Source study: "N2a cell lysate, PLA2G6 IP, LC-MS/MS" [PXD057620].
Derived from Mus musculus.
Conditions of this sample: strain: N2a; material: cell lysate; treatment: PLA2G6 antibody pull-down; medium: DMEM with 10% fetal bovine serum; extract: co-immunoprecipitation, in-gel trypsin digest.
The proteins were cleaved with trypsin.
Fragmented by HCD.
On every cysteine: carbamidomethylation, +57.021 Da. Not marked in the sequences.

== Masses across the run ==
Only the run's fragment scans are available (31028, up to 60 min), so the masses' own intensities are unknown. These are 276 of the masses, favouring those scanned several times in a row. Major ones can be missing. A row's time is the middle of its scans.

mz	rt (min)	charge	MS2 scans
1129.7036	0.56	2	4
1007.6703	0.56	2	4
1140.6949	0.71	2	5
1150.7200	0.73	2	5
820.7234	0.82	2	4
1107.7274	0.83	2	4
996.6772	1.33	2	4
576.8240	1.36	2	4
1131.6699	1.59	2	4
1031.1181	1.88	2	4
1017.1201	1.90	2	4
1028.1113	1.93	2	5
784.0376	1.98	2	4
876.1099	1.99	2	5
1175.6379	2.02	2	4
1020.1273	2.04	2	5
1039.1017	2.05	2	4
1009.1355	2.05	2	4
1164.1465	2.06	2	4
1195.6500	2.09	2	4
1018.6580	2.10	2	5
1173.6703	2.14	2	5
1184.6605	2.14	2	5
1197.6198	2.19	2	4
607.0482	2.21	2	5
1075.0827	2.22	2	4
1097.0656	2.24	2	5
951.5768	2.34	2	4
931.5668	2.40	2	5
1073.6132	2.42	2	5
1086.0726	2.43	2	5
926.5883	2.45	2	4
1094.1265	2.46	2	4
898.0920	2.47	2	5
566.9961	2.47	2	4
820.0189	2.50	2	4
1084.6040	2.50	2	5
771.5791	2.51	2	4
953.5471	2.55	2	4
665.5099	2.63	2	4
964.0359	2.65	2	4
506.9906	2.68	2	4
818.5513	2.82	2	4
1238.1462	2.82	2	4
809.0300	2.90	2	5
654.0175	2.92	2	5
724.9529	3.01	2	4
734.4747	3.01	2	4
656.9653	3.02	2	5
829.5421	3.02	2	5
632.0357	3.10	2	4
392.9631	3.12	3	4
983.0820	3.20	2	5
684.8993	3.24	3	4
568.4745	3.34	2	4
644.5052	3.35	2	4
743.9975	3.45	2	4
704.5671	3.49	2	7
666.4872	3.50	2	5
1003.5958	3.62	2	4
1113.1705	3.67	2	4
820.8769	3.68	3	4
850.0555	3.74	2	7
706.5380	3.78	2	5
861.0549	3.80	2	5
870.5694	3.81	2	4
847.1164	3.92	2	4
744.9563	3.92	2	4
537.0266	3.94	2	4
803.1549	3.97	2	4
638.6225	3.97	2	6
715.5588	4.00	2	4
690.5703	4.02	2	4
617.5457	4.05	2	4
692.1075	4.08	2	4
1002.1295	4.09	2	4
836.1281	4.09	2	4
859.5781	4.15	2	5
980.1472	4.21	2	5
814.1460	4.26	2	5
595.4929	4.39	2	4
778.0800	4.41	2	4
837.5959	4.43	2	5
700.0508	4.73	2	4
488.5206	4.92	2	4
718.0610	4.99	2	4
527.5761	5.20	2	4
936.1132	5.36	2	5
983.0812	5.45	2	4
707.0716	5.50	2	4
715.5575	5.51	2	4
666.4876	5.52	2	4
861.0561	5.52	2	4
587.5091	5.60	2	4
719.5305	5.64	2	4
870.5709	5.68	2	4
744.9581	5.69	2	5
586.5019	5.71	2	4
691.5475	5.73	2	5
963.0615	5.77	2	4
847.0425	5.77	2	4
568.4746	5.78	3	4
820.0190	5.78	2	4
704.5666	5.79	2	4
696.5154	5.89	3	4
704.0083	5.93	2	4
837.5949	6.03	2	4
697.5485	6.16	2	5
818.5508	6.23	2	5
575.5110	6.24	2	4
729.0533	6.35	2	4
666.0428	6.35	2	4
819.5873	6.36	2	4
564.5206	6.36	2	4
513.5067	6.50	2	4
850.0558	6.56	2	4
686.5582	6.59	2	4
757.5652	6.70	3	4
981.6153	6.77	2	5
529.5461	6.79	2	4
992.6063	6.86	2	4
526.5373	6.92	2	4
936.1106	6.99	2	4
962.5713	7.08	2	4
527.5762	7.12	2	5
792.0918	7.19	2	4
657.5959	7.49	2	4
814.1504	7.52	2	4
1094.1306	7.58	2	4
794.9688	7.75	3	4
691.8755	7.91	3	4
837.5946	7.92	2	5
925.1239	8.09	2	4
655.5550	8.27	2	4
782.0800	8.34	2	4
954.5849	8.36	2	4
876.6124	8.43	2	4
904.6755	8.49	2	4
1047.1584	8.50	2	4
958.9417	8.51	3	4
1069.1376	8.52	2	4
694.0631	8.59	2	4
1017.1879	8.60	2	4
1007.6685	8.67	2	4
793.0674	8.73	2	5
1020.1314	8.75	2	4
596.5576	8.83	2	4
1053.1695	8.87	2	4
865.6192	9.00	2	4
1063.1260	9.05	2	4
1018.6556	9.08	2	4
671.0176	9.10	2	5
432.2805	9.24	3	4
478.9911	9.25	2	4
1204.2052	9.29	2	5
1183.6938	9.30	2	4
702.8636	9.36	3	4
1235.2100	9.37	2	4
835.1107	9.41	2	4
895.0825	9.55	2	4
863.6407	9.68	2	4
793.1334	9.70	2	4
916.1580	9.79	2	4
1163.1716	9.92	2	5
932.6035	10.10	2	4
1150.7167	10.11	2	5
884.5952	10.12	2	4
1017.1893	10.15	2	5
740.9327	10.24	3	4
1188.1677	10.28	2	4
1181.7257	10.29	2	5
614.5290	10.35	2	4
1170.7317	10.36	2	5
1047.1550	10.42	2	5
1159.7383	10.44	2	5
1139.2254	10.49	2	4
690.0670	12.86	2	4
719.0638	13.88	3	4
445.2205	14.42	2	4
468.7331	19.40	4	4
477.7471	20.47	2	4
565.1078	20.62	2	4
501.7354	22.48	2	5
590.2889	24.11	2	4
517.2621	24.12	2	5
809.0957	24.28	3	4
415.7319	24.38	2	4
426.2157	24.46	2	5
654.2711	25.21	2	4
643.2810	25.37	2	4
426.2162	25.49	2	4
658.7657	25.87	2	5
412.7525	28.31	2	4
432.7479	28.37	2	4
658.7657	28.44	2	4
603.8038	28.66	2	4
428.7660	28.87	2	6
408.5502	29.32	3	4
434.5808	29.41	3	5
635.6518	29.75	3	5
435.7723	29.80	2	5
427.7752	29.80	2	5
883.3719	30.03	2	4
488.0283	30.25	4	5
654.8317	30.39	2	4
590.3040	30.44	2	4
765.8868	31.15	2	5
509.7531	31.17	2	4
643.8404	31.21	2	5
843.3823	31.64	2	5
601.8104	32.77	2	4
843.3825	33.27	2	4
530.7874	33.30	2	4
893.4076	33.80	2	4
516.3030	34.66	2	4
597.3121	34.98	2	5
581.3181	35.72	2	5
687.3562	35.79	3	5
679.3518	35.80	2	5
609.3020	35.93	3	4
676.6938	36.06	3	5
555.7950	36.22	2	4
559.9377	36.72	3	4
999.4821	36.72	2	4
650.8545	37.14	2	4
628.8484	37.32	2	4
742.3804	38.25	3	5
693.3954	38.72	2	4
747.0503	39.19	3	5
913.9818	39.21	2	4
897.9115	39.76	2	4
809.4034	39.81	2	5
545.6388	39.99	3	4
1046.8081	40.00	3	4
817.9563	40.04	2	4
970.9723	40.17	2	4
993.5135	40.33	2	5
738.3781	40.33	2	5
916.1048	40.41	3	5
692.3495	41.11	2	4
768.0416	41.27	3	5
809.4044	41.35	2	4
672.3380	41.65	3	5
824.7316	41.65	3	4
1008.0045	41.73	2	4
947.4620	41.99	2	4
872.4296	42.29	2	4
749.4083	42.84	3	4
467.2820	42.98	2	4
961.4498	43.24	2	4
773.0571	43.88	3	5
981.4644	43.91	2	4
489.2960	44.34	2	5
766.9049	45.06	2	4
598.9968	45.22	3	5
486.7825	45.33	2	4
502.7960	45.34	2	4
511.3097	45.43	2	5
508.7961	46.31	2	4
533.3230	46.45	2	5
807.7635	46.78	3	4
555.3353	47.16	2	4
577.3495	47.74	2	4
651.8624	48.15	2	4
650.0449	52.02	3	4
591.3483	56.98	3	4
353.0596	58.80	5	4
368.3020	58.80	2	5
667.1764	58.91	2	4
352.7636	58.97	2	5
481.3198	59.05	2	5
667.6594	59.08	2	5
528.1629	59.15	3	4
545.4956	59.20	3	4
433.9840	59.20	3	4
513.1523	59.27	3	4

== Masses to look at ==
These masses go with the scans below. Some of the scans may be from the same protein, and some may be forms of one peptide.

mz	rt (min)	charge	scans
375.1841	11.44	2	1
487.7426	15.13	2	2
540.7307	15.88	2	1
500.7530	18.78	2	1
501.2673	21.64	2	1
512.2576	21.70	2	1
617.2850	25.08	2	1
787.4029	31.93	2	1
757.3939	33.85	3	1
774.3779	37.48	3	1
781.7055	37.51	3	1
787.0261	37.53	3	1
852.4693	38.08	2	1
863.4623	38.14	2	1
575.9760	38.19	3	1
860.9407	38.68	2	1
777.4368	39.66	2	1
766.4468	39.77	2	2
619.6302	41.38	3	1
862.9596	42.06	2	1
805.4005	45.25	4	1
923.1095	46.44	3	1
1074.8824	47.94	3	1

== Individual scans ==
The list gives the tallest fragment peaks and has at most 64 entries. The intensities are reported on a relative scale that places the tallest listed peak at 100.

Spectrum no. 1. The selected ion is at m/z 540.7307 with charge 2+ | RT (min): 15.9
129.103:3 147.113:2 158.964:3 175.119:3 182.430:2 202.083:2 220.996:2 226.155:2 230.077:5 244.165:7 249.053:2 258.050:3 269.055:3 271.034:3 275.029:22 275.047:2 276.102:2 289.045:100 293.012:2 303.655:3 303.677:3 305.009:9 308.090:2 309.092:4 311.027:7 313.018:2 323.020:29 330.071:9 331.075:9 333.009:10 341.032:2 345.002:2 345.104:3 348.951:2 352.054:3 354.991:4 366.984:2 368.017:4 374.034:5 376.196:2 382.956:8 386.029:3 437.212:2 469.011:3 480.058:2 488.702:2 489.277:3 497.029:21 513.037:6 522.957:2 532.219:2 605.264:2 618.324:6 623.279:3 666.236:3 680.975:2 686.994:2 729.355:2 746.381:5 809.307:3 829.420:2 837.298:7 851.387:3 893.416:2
Candidate peptides:
1. NDDIADGNPK with a sodium ion in place of a proton (+21.982 Da); the site is not settled (prob. 40%)
Source protein: Plectin (Plec, Q9QXS1), if the peptide is right
Matched peaks: 147.113 y1 | 244.165 y2 | 623.279 y6 | 851.387 y8 | 230.077 b2 | 345.104 b3 | 666.236 b6 | 837.298 b8 | 129.103 y1-H2O | 226.155 y2-H2O | 605.264 y6-H2O | 202.083 a2 | 809.307 a8 | 532.219 p-NH3(2+)

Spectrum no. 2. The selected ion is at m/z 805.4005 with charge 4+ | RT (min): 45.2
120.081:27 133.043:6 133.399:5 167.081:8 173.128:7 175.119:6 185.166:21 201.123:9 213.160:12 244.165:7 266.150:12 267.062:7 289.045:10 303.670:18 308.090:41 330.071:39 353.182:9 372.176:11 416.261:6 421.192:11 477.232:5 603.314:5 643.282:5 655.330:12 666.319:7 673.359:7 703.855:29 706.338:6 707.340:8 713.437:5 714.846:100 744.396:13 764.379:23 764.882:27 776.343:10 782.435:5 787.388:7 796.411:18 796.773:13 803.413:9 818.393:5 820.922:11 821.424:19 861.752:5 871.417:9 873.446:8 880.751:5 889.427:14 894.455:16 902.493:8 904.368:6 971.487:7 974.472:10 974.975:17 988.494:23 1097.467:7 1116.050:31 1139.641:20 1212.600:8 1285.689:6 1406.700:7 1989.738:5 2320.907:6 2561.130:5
Candidate peptides: no peptide assigned

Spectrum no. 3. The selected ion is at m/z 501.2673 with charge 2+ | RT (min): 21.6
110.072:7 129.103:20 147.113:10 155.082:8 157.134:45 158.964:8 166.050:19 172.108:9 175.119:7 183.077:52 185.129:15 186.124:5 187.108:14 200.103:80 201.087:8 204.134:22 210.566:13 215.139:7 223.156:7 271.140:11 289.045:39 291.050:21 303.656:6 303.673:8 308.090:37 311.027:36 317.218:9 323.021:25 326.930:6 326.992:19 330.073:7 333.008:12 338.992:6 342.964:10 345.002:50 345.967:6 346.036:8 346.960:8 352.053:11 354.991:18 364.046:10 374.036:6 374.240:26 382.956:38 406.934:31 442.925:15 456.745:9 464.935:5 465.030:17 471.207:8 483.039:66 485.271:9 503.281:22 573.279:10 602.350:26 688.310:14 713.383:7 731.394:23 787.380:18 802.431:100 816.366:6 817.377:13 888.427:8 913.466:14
Candidate peptides:
1. AQAEVEGLGK (prob. 99%)
Source protein: Plectin (Plec, Q9QXS1)
Matched peaks: 147.113 y1 | 204.134 y2 | 317.218 y3 | 374.240 y4 | 503.281 y5 | 602.350 y6 | 731.394 y7 | 802.431 y8 | 200.103 b2 | 271.140 b3 | 129.103 y1-H2O | 186.124 y2-H2O | 187.108 y2-NH3 | 485.271 y5-H2O | 713.383 y7-H2O | 913.466 y9-NH3 | 456.745 y9-H2O(2+) | 183.077 b2-NH3 | 172.108 a2

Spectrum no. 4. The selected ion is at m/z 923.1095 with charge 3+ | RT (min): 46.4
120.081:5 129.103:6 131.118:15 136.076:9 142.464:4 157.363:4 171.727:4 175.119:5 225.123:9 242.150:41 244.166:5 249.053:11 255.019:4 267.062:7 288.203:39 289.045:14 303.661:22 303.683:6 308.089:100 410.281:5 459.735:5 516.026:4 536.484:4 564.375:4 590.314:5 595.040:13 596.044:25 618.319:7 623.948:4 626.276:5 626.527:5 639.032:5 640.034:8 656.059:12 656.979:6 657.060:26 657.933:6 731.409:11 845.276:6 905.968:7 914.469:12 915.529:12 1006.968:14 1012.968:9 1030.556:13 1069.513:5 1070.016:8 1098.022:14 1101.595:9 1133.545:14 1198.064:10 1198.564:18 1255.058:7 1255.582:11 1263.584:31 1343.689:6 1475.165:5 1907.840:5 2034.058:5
Candidate peptides:
1. LQMEAGLCEEQLNQADALLQSDIR, carrying a sodium ion in place of a proton (+21.982 Da) at an undetermined site (prob. 90%)
Source protein: Plectin (Plec, Q9QXS1)
Matched peaks: 175.119 y1 | 288.203 y2 | 618.319 y5 | 731.409 y6 | 915.529 y8 | 1030.556 y9 | 1101.595 y10 | 1343.689 y12 | 1012.968 y17(2+) | 1069.513 y18(2+) | 1098.022 y19(2+) | 1133.545 y20(2+) | 1198.064 y21(2+) | 1263.584 y22(2+) | 242.150 b2 | 1255.058 y22-NH3(2+) | 225.123 b2-NH3 | 1070.016 y18(2+)+i | 1198.564 y21(2+)+i

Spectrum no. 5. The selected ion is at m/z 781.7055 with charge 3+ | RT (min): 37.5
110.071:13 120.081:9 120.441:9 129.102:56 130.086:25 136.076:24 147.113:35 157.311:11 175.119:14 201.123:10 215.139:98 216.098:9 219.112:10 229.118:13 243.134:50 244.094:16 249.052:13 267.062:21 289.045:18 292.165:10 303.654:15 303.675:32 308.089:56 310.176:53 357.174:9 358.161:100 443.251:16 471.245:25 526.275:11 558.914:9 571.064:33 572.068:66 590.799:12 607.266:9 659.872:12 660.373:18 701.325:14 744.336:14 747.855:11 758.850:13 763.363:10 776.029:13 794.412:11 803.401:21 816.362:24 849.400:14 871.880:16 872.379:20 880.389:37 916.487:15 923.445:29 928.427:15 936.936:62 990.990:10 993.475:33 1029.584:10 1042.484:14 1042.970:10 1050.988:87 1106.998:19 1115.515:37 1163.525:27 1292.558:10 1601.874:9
Candidate peptides:
1. LEDLLQDAQDEKEQLNEYK and a sodium ion in place of a proton (+21.982 Da), position not fixed by the fragments (prob. 90%)
Source protein: Plectin (Plec, Q9QXS1)
Matched peaks: 147.113 y1 | 310.176 y2 | 794.412 y6 | 923.445 y7 | 526.275 y8(2+) | 590.799 y9(2+) | 747.855 y12(2+) | 816.362 y13(2+) | 880.389 y14(2+) | 936.936 y15(2+) | 993.475 y16(2+) | 1050.988 y17(2+) | 1115.515 y18(2+) | 243.134 b2 | 358.161 b3 | 471.245 b4 | 849.400 b7 | 1163.525 b10 | 1292.558 b11 | 129.102 y1-H2O | 130.086 y1-NH3 | 292.165 y2-H2O | 871.880 y14-NH3(2+) | 928.427 y15-NH3(2+) | 1042.484 y17-NH3(2+) | 1106.998 y18-NH3(2+) | 215.139 a2 | 443.251 a4 | 776.029 p-NH3(3+) | 201.123 internal DL-CO | 216.098 internal QD-CO | 229.118 internal DL | 244.094 internal QD | 357.174 internal LNE | 136.076 imm(Y) | 872.379 y14-NH3(2+)+i

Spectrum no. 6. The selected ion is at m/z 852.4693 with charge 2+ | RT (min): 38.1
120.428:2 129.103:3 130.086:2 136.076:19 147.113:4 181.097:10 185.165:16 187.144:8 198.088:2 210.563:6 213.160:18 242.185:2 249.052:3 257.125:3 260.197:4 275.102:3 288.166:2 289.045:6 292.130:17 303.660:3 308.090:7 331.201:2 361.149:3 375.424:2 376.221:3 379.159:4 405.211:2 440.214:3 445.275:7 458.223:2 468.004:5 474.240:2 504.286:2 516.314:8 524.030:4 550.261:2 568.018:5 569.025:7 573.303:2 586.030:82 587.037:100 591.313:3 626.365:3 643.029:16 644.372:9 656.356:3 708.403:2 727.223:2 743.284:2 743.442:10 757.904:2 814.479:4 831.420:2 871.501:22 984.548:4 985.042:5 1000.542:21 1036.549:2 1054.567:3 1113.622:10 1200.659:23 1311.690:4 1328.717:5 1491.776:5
Candidate peptides:
1. VIYQSLEGAVQAGQLK (prob. 99%)
Source protein: Plectin (Plec, Q9QXS1)
Matched peaks: 147.113 y1 | 260.197 y2 | 445.275 y4 | 516.314 y5 | 644.372 y6 | 743.442 y7 | 814.479 y8 | 871.501 y9 | 1000.542 y10 | 1113.622 y11 | 1200.659 y12 | 1328.717 y13 | 1491.776 y14 | 213.160 b2 | 376.221 b3 | 504.286 b4 | 591.313 b5 | 129.103 y1-H2O | 130.086 y1-NH3 | 242.185 y2-H2O | 1311.690 y13-NH3 | 573.303 b5-H2O | 185.165 a2 | 257.125 internal QAG | 361.149 internal YQS-H2O | 379.159 internal YQS | 405.211 internal IYQ | 458.223 internal QSLE | 136.076 imm(Y)

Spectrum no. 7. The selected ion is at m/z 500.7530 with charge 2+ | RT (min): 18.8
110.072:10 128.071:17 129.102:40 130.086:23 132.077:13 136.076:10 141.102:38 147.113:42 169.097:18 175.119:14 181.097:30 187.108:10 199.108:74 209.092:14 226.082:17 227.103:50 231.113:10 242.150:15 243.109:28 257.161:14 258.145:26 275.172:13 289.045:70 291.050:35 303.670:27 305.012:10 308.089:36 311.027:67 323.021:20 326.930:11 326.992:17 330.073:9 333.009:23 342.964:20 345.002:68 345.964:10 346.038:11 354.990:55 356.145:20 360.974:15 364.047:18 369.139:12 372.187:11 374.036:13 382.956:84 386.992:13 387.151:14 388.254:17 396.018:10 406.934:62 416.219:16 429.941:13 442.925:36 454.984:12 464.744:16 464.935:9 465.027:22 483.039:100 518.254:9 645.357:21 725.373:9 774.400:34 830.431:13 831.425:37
Candidate peptides:
1. [Delta:H(2)C(2)]-EAEEQLQK (prob. 80%)
Source protein: Plectin (Plec, Q9QXS1), if the peptide is right
Matched peaks: 147.113 y1 | 275.172 y2 | 388.254 y3 | 645.357 y5 | 774.400 y6 | 227.103 b2 | 356.145 b3 | 129.102 y1-H2O | 130.086 y1-NH3 | 257.161 y2-H2O | 258.145 y2-NH3 | 209.092 b2-H2O | 128.071 a1 | 199.108 a2 | 369.139 internal EEQ-H2O | 387.151 internal EEQ

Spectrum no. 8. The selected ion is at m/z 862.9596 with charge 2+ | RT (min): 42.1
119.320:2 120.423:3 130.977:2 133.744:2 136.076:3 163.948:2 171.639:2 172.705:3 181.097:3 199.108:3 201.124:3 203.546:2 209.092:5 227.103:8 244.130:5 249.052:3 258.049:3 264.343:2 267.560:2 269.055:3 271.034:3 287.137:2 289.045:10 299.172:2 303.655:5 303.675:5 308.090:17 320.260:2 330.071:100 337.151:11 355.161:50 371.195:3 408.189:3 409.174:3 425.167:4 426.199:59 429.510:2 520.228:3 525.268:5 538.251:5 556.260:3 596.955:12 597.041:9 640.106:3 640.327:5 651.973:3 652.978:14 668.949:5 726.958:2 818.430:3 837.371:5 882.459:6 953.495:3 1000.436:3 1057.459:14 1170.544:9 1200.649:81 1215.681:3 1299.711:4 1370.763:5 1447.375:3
Candidate peptides:
1. [Delta:H(2)C(2)]-EAQAVPATLQELEATK (prob. 40%)
Source protein: Plectin (Plec, Q9QXS1), if the peptide is right
Matched peaks: 818.430 y7 | 1200.649 y11 | 1299.711 y12 | 1370.763 y13 | 227.103 b2 | 355.161 b3 | 426.199 b4 | 525.268 b5 | 209.092 b2-H2O | 337.151 b3-H2O | 408.189 b4-H2O | 409.174 b4-NH3 | 199.108 a2 | 299.172 internal QAV | 371.195 internal LQE | 640.327 internal PATLQE

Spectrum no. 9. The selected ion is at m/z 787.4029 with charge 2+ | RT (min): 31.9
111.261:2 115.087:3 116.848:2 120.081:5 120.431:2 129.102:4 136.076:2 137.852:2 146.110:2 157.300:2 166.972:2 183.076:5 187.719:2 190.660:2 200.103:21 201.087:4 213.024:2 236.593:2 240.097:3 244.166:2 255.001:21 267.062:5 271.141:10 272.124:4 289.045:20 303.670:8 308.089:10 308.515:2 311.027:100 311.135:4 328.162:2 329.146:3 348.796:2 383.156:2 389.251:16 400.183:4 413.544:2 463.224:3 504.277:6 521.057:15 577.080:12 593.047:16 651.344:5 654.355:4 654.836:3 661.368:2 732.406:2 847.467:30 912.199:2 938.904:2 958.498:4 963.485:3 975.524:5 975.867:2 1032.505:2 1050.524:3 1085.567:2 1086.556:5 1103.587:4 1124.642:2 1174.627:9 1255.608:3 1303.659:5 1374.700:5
Candidate peptides:
1. AQAEAQQPVFN[Deamidated]TLR (prob. 99%)
Source protein: Plectin (Plec, Q9QXS1)
Matched peaks: 389.251 y3 | 504.277 y4 | 651.344 y5 | 847.467 y7 | 975.524 y8 | 1103.587 y9 | 1174.627 y10 | 1303.659 y11 | 1374.700 y12 | 200.103 b2 | 271.141 b3 | 400.183 b4 | 732.406 y6-H2O | 958.498 y8-NH3 | 1085.567 y9-H2O | 1086.556 y9-NH3 | 183.076 b2-NH3 | 383.156 b4-NH3 | 272.124 internal AEA | 311.135 internal QAE-H2O | 328.162 internal AQQ | 329.146 internal QAE | 120.081 imm(F)

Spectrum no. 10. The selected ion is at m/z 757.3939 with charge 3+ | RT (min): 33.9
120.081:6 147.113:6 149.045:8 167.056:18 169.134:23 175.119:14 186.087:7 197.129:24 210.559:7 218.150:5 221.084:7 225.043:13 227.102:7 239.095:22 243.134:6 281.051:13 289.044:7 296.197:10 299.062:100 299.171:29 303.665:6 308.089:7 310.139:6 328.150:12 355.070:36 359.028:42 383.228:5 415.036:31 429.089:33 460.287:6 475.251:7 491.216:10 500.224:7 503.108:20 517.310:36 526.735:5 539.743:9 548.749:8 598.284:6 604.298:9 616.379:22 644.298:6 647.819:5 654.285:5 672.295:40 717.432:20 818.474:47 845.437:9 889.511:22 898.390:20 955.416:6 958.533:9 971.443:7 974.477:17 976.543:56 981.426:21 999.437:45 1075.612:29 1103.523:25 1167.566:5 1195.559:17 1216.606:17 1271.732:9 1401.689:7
Candidate peptides:
1. EREEGAPETPVVSATTVGTLAR (prob. 99%)
Source protein: Plectin (Plec, Q9QXS1)
Matched peaks: 175.119 y1 | 460.287 y4 | 517.310 y5 | 616.379 y6 | 717.432 y7 | 818.474 y8 | 889.511 y9 | 976.543 y10 | 1075.612 y11 | 1271.732 y13 | 672.295 b6 | 898.390 b8 | 999.437 b9 | 500.224 b9(2+) | 548.749 b10(2+) | 1195.559 b11 | 598.284 b11(2+) | 647.819 b12(2+) | 958.533 y10-H2O | 654.285 b6-H2O | 981.426 b9-H2O | 491.216 b9-H2O(2+) | 539.743 b10-H2O(2+) | 644.298 a6 | 971.443 a9 | 1167.566 a11 | 169.134 internal PV-CO | 197.129 internal PV | 227.102 internal PE | 296.197 internal PVV | 310.139 internal PET-H2O | 328.150 internal PET | 383.228 internal PVVS

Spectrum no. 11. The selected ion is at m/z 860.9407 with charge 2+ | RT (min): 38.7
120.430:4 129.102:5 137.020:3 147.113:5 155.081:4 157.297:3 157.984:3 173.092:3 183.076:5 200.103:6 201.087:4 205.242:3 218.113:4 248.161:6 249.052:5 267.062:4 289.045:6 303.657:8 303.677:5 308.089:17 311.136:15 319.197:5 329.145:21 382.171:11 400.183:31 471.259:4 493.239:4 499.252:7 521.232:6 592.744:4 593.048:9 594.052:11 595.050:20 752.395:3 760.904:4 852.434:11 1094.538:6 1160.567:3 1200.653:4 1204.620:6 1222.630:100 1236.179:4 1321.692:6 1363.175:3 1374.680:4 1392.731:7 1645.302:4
Candidate peptides:
1. EAQAVPATLQELEATK + a sodium ion in place of a proton (+21.982 Da) (site open) (prob. 90%)
Source protein: Plectin (Plec, Q9QXS1)
Matched peaks: 147.113 y1 | 248.161 y2 | 319.197 y3 | 1222.630 y11 | 1321.692 y12 | 1392.731 y13 | 760.904 y14(2+) | 201.087 b2 | 329.145 b3 | 400.183 b4 | 499.252 b5 | 1160.567 b11 | 129.102 y1-H2O | 1204.620 y11-H2O | 752.395 y14-NH3(2+) | 183.076 b2-H2O | 311.136 b3-H2O | 382.171 b4-H2O | 173.092 a2 | 471.259 a5 | 852.434 p-NH3(2+) | 200.103 internal AQ

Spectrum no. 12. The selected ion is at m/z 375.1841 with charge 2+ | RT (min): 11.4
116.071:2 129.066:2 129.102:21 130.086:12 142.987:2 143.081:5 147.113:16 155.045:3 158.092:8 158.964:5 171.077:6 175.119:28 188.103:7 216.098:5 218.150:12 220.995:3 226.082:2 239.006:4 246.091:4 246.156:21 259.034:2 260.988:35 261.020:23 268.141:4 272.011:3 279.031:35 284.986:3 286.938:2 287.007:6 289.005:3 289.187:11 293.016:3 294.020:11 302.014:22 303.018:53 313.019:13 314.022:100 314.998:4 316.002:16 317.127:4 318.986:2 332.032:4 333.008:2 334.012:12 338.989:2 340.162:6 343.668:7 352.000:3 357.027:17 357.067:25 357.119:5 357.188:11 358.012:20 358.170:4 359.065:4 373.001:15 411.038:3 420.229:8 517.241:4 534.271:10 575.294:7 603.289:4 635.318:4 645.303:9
Candidate peptides:
1. NTNMAAK (prob. 90%)
Source protein: Plectin (Plec, Q9QXS1)
Matched peaks: 147.113 y1 | 218.150 y2 | 289.187 y3 | 420.229 y4 | 534.271 y5 | 635.318 y6 | 216.098 b2 | 129.102 y1-H2O | 130.086 y1-NH3 | 517.241 y5-NH3 | 188.103 a2

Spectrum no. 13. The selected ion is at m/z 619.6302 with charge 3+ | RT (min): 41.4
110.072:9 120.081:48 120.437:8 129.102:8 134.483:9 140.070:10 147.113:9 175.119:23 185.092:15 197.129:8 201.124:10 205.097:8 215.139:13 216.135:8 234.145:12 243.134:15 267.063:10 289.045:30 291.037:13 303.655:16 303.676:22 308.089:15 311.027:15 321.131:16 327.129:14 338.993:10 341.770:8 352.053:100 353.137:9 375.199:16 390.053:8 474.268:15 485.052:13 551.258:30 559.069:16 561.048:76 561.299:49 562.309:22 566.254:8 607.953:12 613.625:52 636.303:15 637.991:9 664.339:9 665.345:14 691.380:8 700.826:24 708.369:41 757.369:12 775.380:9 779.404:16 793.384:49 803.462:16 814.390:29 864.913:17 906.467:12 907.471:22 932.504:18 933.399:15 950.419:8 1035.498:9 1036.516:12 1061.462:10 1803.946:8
Candidate peptides:
1. QTNLENLDQAFSVAER + a sodium ion in place of a proton (+21.982 Da) (site open) (prob. 90%)
Source protein: Plectin (Plec, Q9QXS1)
Matched peaks: 175.119 y1 | 375.199 y3 | 474.268 y4 | 561.299 y5 | 708.369 y6 | 779.404 y7 | 907.471 y8 | 636.303 y11(2+) | 700.826 y12(2+) | 757.369 y13(2+) | 814.390 y14(2+) | 864.913 y15(2+) | 950.419 b8 | 327.129 b3-NH3 | 933.399 b8-NH3 | 1061.462 b9-NH3 | 613.625 p-H2O(3+) | 120.081 imm(F)

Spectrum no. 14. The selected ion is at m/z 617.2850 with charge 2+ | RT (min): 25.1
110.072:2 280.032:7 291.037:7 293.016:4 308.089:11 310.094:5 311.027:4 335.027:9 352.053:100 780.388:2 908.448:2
Candidate peptides:
1. GMHQSIEEFR (prob. 60%)
Source protein: Plectin (Plec, Q9QXS1), if the peptide is right
Matched peaks: 780.388 y6 | 908.448 y7 | 110.072 imm(H)

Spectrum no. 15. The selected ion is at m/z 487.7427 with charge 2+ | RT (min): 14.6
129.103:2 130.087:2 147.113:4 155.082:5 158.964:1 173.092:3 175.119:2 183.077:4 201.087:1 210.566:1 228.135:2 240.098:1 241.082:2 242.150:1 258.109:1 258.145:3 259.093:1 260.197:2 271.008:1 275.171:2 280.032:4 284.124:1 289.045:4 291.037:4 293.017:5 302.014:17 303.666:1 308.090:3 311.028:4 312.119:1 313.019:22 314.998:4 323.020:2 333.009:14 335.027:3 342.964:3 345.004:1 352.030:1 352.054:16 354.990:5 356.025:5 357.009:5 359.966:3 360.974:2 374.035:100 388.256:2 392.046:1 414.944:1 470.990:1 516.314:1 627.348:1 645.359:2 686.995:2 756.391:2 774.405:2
Candidate peptides:
1. EAEEQLQK (prob. 90%)
Source protein: Plectin (Plec, Q9QXS1)
Matched peaks: 147.113 y1 | 275.171 y2 | 388.256 y3 | 516.314 y4 | 645.359 y5 | 774.405 y6 | 201.087 b2 | 129.103 y1-H2O | 130.087 y1-NH3 | 258.145 y2-NH3 | 627.348 y5-H2O | 756.391 y6-H2O | 183.077 b2-H2O | 312.119 b3-H2O | 173.092 a2

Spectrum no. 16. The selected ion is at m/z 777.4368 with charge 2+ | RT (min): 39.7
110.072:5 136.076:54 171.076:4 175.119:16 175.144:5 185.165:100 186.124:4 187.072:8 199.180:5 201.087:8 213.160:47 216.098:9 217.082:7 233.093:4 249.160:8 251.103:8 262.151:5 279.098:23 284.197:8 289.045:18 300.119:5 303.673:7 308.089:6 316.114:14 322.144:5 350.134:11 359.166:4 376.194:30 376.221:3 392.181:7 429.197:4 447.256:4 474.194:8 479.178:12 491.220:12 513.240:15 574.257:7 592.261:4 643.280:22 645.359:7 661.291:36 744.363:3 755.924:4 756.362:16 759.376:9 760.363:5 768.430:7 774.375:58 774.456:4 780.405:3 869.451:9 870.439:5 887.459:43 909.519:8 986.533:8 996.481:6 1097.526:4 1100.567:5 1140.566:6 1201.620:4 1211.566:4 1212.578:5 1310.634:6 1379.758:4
Candidate peptides: no reliable match

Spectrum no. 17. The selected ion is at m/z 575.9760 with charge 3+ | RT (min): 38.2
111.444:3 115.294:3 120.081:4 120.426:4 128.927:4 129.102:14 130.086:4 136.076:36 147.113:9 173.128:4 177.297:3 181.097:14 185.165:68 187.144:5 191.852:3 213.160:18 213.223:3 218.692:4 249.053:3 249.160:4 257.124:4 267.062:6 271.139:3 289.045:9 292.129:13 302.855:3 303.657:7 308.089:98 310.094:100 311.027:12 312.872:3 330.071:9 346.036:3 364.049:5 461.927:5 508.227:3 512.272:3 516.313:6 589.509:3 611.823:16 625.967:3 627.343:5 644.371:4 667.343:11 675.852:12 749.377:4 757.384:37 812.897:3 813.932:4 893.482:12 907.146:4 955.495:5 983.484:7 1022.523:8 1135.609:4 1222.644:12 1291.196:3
Compared with scan 6, the neutral mass is about 21.98 Da heavier. Recurring here: that scan's b2, y1, y5 and y6. Moved by the same mass: scan 6's y10 to 1022.523, y11 to 1135.609, y12 to 1222.644.
Candidate peptides:
1. VIYQSLEGAVQAGQLK with a sodium ion in place of a proton (+21.982 Da); the site is not settled (prob. 90%)
Source protein: Plectin (Plec, Q9QXS1)
Matched peaks: 147.113 y1 | 516.313 y5 | 644.371 y6 | 1022.523 y10 | 1135.609 y11 | 1222.644 y12 | 611.823 y12(2+) | 675.852 y13(2+) | 757.384 y14(2+) | 813.932 y15(2+) | 213.160 b2 | 983.484 b9 | 129.102 y1-H2O | 130.086 y1-NH3 | 627.343 y6-NH3 | 667.343 y13-NH3(2+) | 185.165 a2 | 257.124 internal QAG | 136.076 imm(Y)

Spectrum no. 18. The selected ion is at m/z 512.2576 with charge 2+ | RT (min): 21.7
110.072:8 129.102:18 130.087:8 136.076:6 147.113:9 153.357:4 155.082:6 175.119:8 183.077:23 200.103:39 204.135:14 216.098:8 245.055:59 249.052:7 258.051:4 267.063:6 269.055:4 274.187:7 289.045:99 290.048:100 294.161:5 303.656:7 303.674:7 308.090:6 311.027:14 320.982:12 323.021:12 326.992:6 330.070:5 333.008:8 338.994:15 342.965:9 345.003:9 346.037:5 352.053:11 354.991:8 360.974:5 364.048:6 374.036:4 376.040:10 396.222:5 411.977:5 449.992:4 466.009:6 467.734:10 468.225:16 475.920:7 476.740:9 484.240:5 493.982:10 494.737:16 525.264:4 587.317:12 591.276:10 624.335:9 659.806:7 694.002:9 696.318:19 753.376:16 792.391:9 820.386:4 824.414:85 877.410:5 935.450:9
Relative to scan 3, this peptide measures about 21.98 Da heavier. Shared peaks include scan 3's b2, y1 and y2. Moved by the same mass: that scan's y5 to 525.264, y6 to 624.335, y7 to 753.376, y8 to 824.414.
Candidate peptides:
1. AQAEVEGLGK plus a sodium ion in place of a proton (+21.982 Da), site not determined (prob. 90%)
Source protein: Plectin (Plec, Q9QXS1)
Matched peaks: 147.113 y1 | 204.135 y2 | 525.264 y5 | 624.335 y6 | 753.376 y7 | 824.414 y8 | 476.740 y9(2+) | 200.103 b2 | 820.386 b8 | 877.410 b9 | 129.102 y1-H2O | 130.087 y1-NH3 | 935.450 y9-NH3 | 467.734 y9-H2O(2+) | 468.225 y9-NH3(2+) | 183.077 b2-NH3 | 792.391 a8

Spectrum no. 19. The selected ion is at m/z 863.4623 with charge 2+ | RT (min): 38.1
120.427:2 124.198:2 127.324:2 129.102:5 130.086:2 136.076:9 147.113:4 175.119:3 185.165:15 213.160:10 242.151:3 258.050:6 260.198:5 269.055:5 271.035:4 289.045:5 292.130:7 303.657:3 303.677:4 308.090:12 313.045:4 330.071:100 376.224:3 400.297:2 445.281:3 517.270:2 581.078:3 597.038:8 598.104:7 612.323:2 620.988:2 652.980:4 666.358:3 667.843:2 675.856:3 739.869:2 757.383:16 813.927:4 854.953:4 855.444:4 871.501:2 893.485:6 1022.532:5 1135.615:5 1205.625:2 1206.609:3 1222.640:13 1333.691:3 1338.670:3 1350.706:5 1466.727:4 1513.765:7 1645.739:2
Same neutral mass as scan 17, at another charge and at about the same time. Recurring here: that scan's b2, y1, y10, y11, y12, y13(2+), y14(2+) and y15(2+).
Candidate peptides:
1. VIYQSLEGAVQAGQLK with a sodium ion in place of a proton (+21.982 Da) (unlocalised) (prob. 90%)
Source protein: Plectin (Plec, Q9QXS1)
Matched peaks: 147.113 y1 | 260.198 y2 | 445.281 y4 | 871.501 y9 | 1022.532 y10 | 1135.615 y11 | 1222.640 y12 | 1350.706 y13 | 675.856 y13(2+) | 1513.765 y14 | 757.383 y14(2+) | 813.927 y15(2+) | 213.160 b2 | 376.224 b3 | 1338.670 b13 | 1466.727 b14 | 129.102 y1-H2O | 130.086 y1-NH3 | 1205.625 y12-NH3 | 185.165 a2 | 854.953 p-NH3(2+) | 136.076 imm(Y)

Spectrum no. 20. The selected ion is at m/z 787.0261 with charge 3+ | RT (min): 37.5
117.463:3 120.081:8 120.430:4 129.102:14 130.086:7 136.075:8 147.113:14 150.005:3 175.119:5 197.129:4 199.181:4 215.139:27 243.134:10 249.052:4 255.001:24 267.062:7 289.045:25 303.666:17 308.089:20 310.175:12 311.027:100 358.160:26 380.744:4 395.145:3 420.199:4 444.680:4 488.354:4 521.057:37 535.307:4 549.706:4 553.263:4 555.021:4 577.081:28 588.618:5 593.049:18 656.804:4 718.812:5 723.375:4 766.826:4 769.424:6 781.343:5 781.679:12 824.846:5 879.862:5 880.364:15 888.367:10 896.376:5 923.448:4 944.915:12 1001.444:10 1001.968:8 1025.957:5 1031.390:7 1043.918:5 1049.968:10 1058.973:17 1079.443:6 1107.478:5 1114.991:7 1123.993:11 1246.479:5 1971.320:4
Against scan 5, this peptide measures about 15.96 Da heavier. Shared peaks include that scan's b2, b3, y1, y2 and y7. Shifted by that mass, divided by the ion's charge: scan 5's y14(2+) to 888.367, y15(2+) to 944.915, y16(2+) to 1001.444, y17(2+) to 1058.973.
Candidate peptides:
1. LEDLLQDAQDEKEQLNEYK, carrying a calcium ion in place of two protons (+37.947 Da) at an undetermined site (prob. 90%)
Source protein: Plectin (Plec, Q9QXS1)
Matched peaks: 147.113 y1 | 310.175 y2 | 553.263 y4 | 923.448 y7 | 766.826 y12(2+) | 888.367 y14(2+) | 944.915 y15(2+) | 1001.444 y16(2+) | 1058.973 y17(2+) | 243.134 b2 | 358.160 b3 | 718.812 b12(2+) | 129.102 y1-H2O | 130.086 y1-NH3 | 879.862 y14-NH3(2+) | 1049.968 y17-H2O(2+) | 1114.991 y18-NH3(2+) | 215.139 a2 | 781.343 p-NH3(3+) | 136.075 imm(Y) | 781.679 p-NH3(3+)+i

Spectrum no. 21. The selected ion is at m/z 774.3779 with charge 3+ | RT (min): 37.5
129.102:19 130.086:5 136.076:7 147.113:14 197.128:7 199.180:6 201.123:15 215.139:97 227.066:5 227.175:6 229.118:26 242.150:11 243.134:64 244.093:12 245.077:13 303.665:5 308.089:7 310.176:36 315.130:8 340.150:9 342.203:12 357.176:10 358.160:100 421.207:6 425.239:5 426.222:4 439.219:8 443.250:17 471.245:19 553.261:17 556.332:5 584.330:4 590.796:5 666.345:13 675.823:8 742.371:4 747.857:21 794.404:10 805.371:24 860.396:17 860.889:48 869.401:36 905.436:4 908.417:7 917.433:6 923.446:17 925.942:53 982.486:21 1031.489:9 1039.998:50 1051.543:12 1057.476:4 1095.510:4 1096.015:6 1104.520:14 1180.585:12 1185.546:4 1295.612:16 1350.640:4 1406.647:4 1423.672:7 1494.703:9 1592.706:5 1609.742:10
Compared with scan 5, this peptide measures about 21.98 Da lighter. Recurring here: scan 5's b3, b4, y1, y2, y6, y7, y9(2+) and y12(2+). Moved by the same mass, divided by the ion's charge: scan 5's y13(2+) to 805.371, y14(2+) to 869.401, y15(2+) to 925.942, y16(2+) to 982.486, y17(2+) to 1039.998.
Candidate peptides:
1. LEDLLQDAQDEKEQLNEYK (prob. 99%)
Source protein: Plectin (Plec, Q9QXS1)
Matched peaks: 147.113 y1 | 310.176 y2 | 439.219 y3 | 553.261 y4 | 666.345 y5 | 794.404 y6 | 923.446 y7 | 1051.543 y8 | 1180.585 y9 | 590.796 y9(2+) | 1295.612 y10 | 1423.672 y11 | 1494.703 y12 | 747.857 y12(2+) | 1609.742 y13 | 805.371 y13(2+) | 869.401 y14(2+) | 925.942 y15(2+) | 982.486 y16(2+) | 1039.998 y17(2+) | 1104.520 y18(2+) | 243.134 b2 | 358.160 b3 | 471.245 b4 | 584.330 b5 | 129.102 y1-H2O | 130.086 y1-NH3 | 421.207 y3-H2O | 905.436 y7-H2O | 1406.647 y11-NH3 | 1592.706 y13-NH3 | 860.396 y14-H2O(2+) | 860.889 y14-NH3(2+) | 917.433 y15-NH3(2+) | 1031.489 y17-NH3(2+) | 1095.510 y18-H2O(2+) | 1096.015 y18-NH3(2+) | 340.150 b3-H2O | 215.139 a2 | 443.250 a4 | 556.332 a5 | 199.180 internal LL-CO | 201.123 internal DL-CO | 227.066 internal ED-H2O | 227.175 internal LL | 229.118 internal DL | 242.150 internal LQ | 244.093 internal QD | 245.077 internal ED | 315.130 internal QDA | 342.203 internal DLL | 357.176 internal LQD | 136.076 imm(Y)

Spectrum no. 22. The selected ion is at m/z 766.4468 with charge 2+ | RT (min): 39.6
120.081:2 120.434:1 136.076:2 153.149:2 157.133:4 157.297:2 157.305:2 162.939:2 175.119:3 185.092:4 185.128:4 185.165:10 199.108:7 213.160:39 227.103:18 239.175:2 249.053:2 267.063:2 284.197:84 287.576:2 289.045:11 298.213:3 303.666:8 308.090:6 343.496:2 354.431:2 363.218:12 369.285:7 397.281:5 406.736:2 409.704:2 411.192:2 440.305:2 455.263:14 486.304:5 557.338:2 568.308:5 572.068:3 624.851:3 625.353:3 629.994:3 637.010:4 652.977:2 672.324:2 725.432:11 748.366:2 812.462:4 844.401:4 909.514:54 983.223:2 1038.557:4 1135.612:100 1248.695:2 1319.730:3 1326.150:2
Candidate peptides:
1. VLALPEPSPAAPTLR (prob. 99%)
Source protein: Plectin (Plec, Q9QXS1)
Matched peaks: 175.119 y1 | 486.304 y4 | 557.338 y5 | 725.432 y7 | 363.218 y7(2+) | 812.462 y8 | 406.736 y8(2+) | 909.514 y9 | 455.263 y9(2+) | 1038.557 y10 | 1135.612 y11 | 568.308 y11(2+) | 1248.695 y12 | 624.851 y12(2+) | 1319.730 y13 | 213.160 b2 | 284.197 b3 | 397.281 b4 | 185.165 a2 | 369.285 a4 | 157.133 internal LA-CO | 185.092 internal PS | 185.128 internal LA | 199.108 internal PT | 227.103 internal PE | 298.213 internal LAL | 625.353 y12(2+)+i

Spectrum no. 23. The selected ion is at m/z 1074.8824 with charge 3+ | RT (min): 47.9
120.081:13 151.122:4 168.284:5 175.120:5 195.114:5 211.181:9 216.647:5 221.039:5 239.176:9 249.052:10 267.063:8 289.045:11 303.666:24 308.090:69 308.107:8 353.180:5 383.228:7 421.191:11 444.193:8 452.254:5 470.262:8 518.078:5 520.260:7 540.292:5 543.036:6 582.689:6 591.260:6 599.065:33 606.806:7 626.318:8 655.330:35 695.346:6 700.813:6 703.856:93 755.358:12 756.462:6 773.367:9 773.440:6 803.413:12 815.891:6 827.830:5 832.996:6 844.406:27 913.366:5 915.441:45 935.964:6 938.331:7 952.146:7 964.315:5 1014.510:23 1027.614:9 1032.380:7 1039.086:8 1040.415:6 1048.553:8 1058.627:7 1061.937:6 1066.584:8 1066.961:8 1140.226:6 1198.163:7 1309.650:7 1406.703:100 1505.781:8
Candidate peptides:
1. [Delta:H(2)C(2)]-VLSGSSSEAAVPSVCFLVPPPNQEAQEAVAR (prob. 40%)
Source protein: Plectin (Plec, Q9QXS1), if the peptide is right
Matched peaks: 175.120 y1 | 606.806 y11(2+) | 1309.650 y12 | 655.330 y12(2+) | 1406.703 y13 | 703.856 y13(2+) | 1505.781 y14 | 239.176 b2 | 383.228 b4 | 470.262 b5 | 773.367 b8 | 844.406 b9 | 915.441 b10 | 1014.510 b11 | 695.346 y13-NH3(2+) | 452.254 b5-H2O | 626.318 b7-H2O | 755.358 b8-H2O | 211.181 a2 | 195.114 internal PP | 308.107 internal CF | 421.191 internal CFL | 444.193 internal PSVC | 520.260 internal VCFL | 591.260 internal PSVCF | 120.081 imm(F)

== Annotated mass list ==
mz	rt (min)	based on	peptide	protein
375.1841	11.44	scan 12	NTNMAAK	Plec
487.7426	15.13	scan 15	EAEEQLQK	Plec
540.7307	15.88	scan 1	NDDIADGNPK + a sodium ion in place of a proton (+21.982 Da) (site open) (only a guess)	Plec, if the peptide is right
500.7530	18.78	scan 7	[Delta:H(2)C(2)]-EAEEQLQK (uncertain)	Plec, if the peptide is right
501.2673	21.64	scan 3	AQAEVEGLGK	Plec
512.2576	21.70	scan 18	AQAEVEGLGK, carrying a sodium ion in place of a proton (+21.982 Da) at an undetermined site	Plec
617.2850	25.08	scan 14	GMHQSIEEFR (uncertain)	Plec, if the peptide is right
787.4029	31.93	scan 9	AQAEAQQPVFN[Deamidated]TLR	Plec
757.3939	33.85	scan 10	EREEGAPETPVVSATTVGTLAR	Plec
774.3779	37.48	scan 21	LEDLLQDAQDEKEQLNEYK	Plec
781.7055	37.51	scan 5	LEDLLQDAQDEKEQLNEYK plus a sodium ion in place of a proton (+21.982 Da), site not determined	Plec
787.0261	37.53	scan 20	LEDLLQDAQDEKEQLNEYK plus a calcium ion in place of two protons (+37.947 Da), site not determined	Plec
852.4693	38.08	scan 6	VIYQSLEGAVQAGQLK	Plec
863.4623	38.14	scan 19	VIYQSLEGAVQAGQLK and a sodium ion in place of a proton (+21.982 Da), position not fixed by the fragments	Plec
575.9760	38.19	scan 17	VIYQSLEGAVQAGQLK + a sodium ion in place of a proton (+21.982 Da) (site open)	Plec
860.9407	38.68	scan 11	EAQAVPATLQELEATK with a sodium ion in place of a proton (+21.982 Da) (unlocalised)	Plec
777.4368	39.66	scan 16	unknown	-
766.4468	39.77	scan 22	VLALPEPSPAAPTLR	Plec
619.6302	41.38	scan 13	QTNLENLDQAFSVAER plus a sodium ion in place of a proton (+21.982 Da), site not determined	Plec
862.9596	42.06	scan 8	[Delta:H(2)C(2)]-EAQAVPATLQELEATK (only a guess)	Plec, if the peptide is right
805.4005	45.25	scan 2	unknown	-
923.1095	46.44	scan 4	LQMEAGLCEEQLNQADALLQSDIR plus a sodium ion in place of a proton (+21.982 Da), site not determined	Plec
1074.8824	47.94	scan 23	[Delta:H(2)C(2)]-VLSGSSSEAAVPSVCFLVPPPNQEAQEAVAR (only a guess)	Plec, if the peptide is right

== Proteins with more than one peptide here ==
- Scans 3, 4, 5, 6, 9, 10, 11, 12, 13, 15, 17, 18, 19, 20, 21 and 22: 11 peptides of Plectin (Plec, Q9QXS1). These scans cover residues 150-171, 361-376, 489-504, 549-572, 793-799, 878-885, 905-923, 1174-1183, 1195-1209, 1259-1274 and 1282-1295 of its 4691 residues. Scans 1, 7, 8, 14 and 23 may belong here too.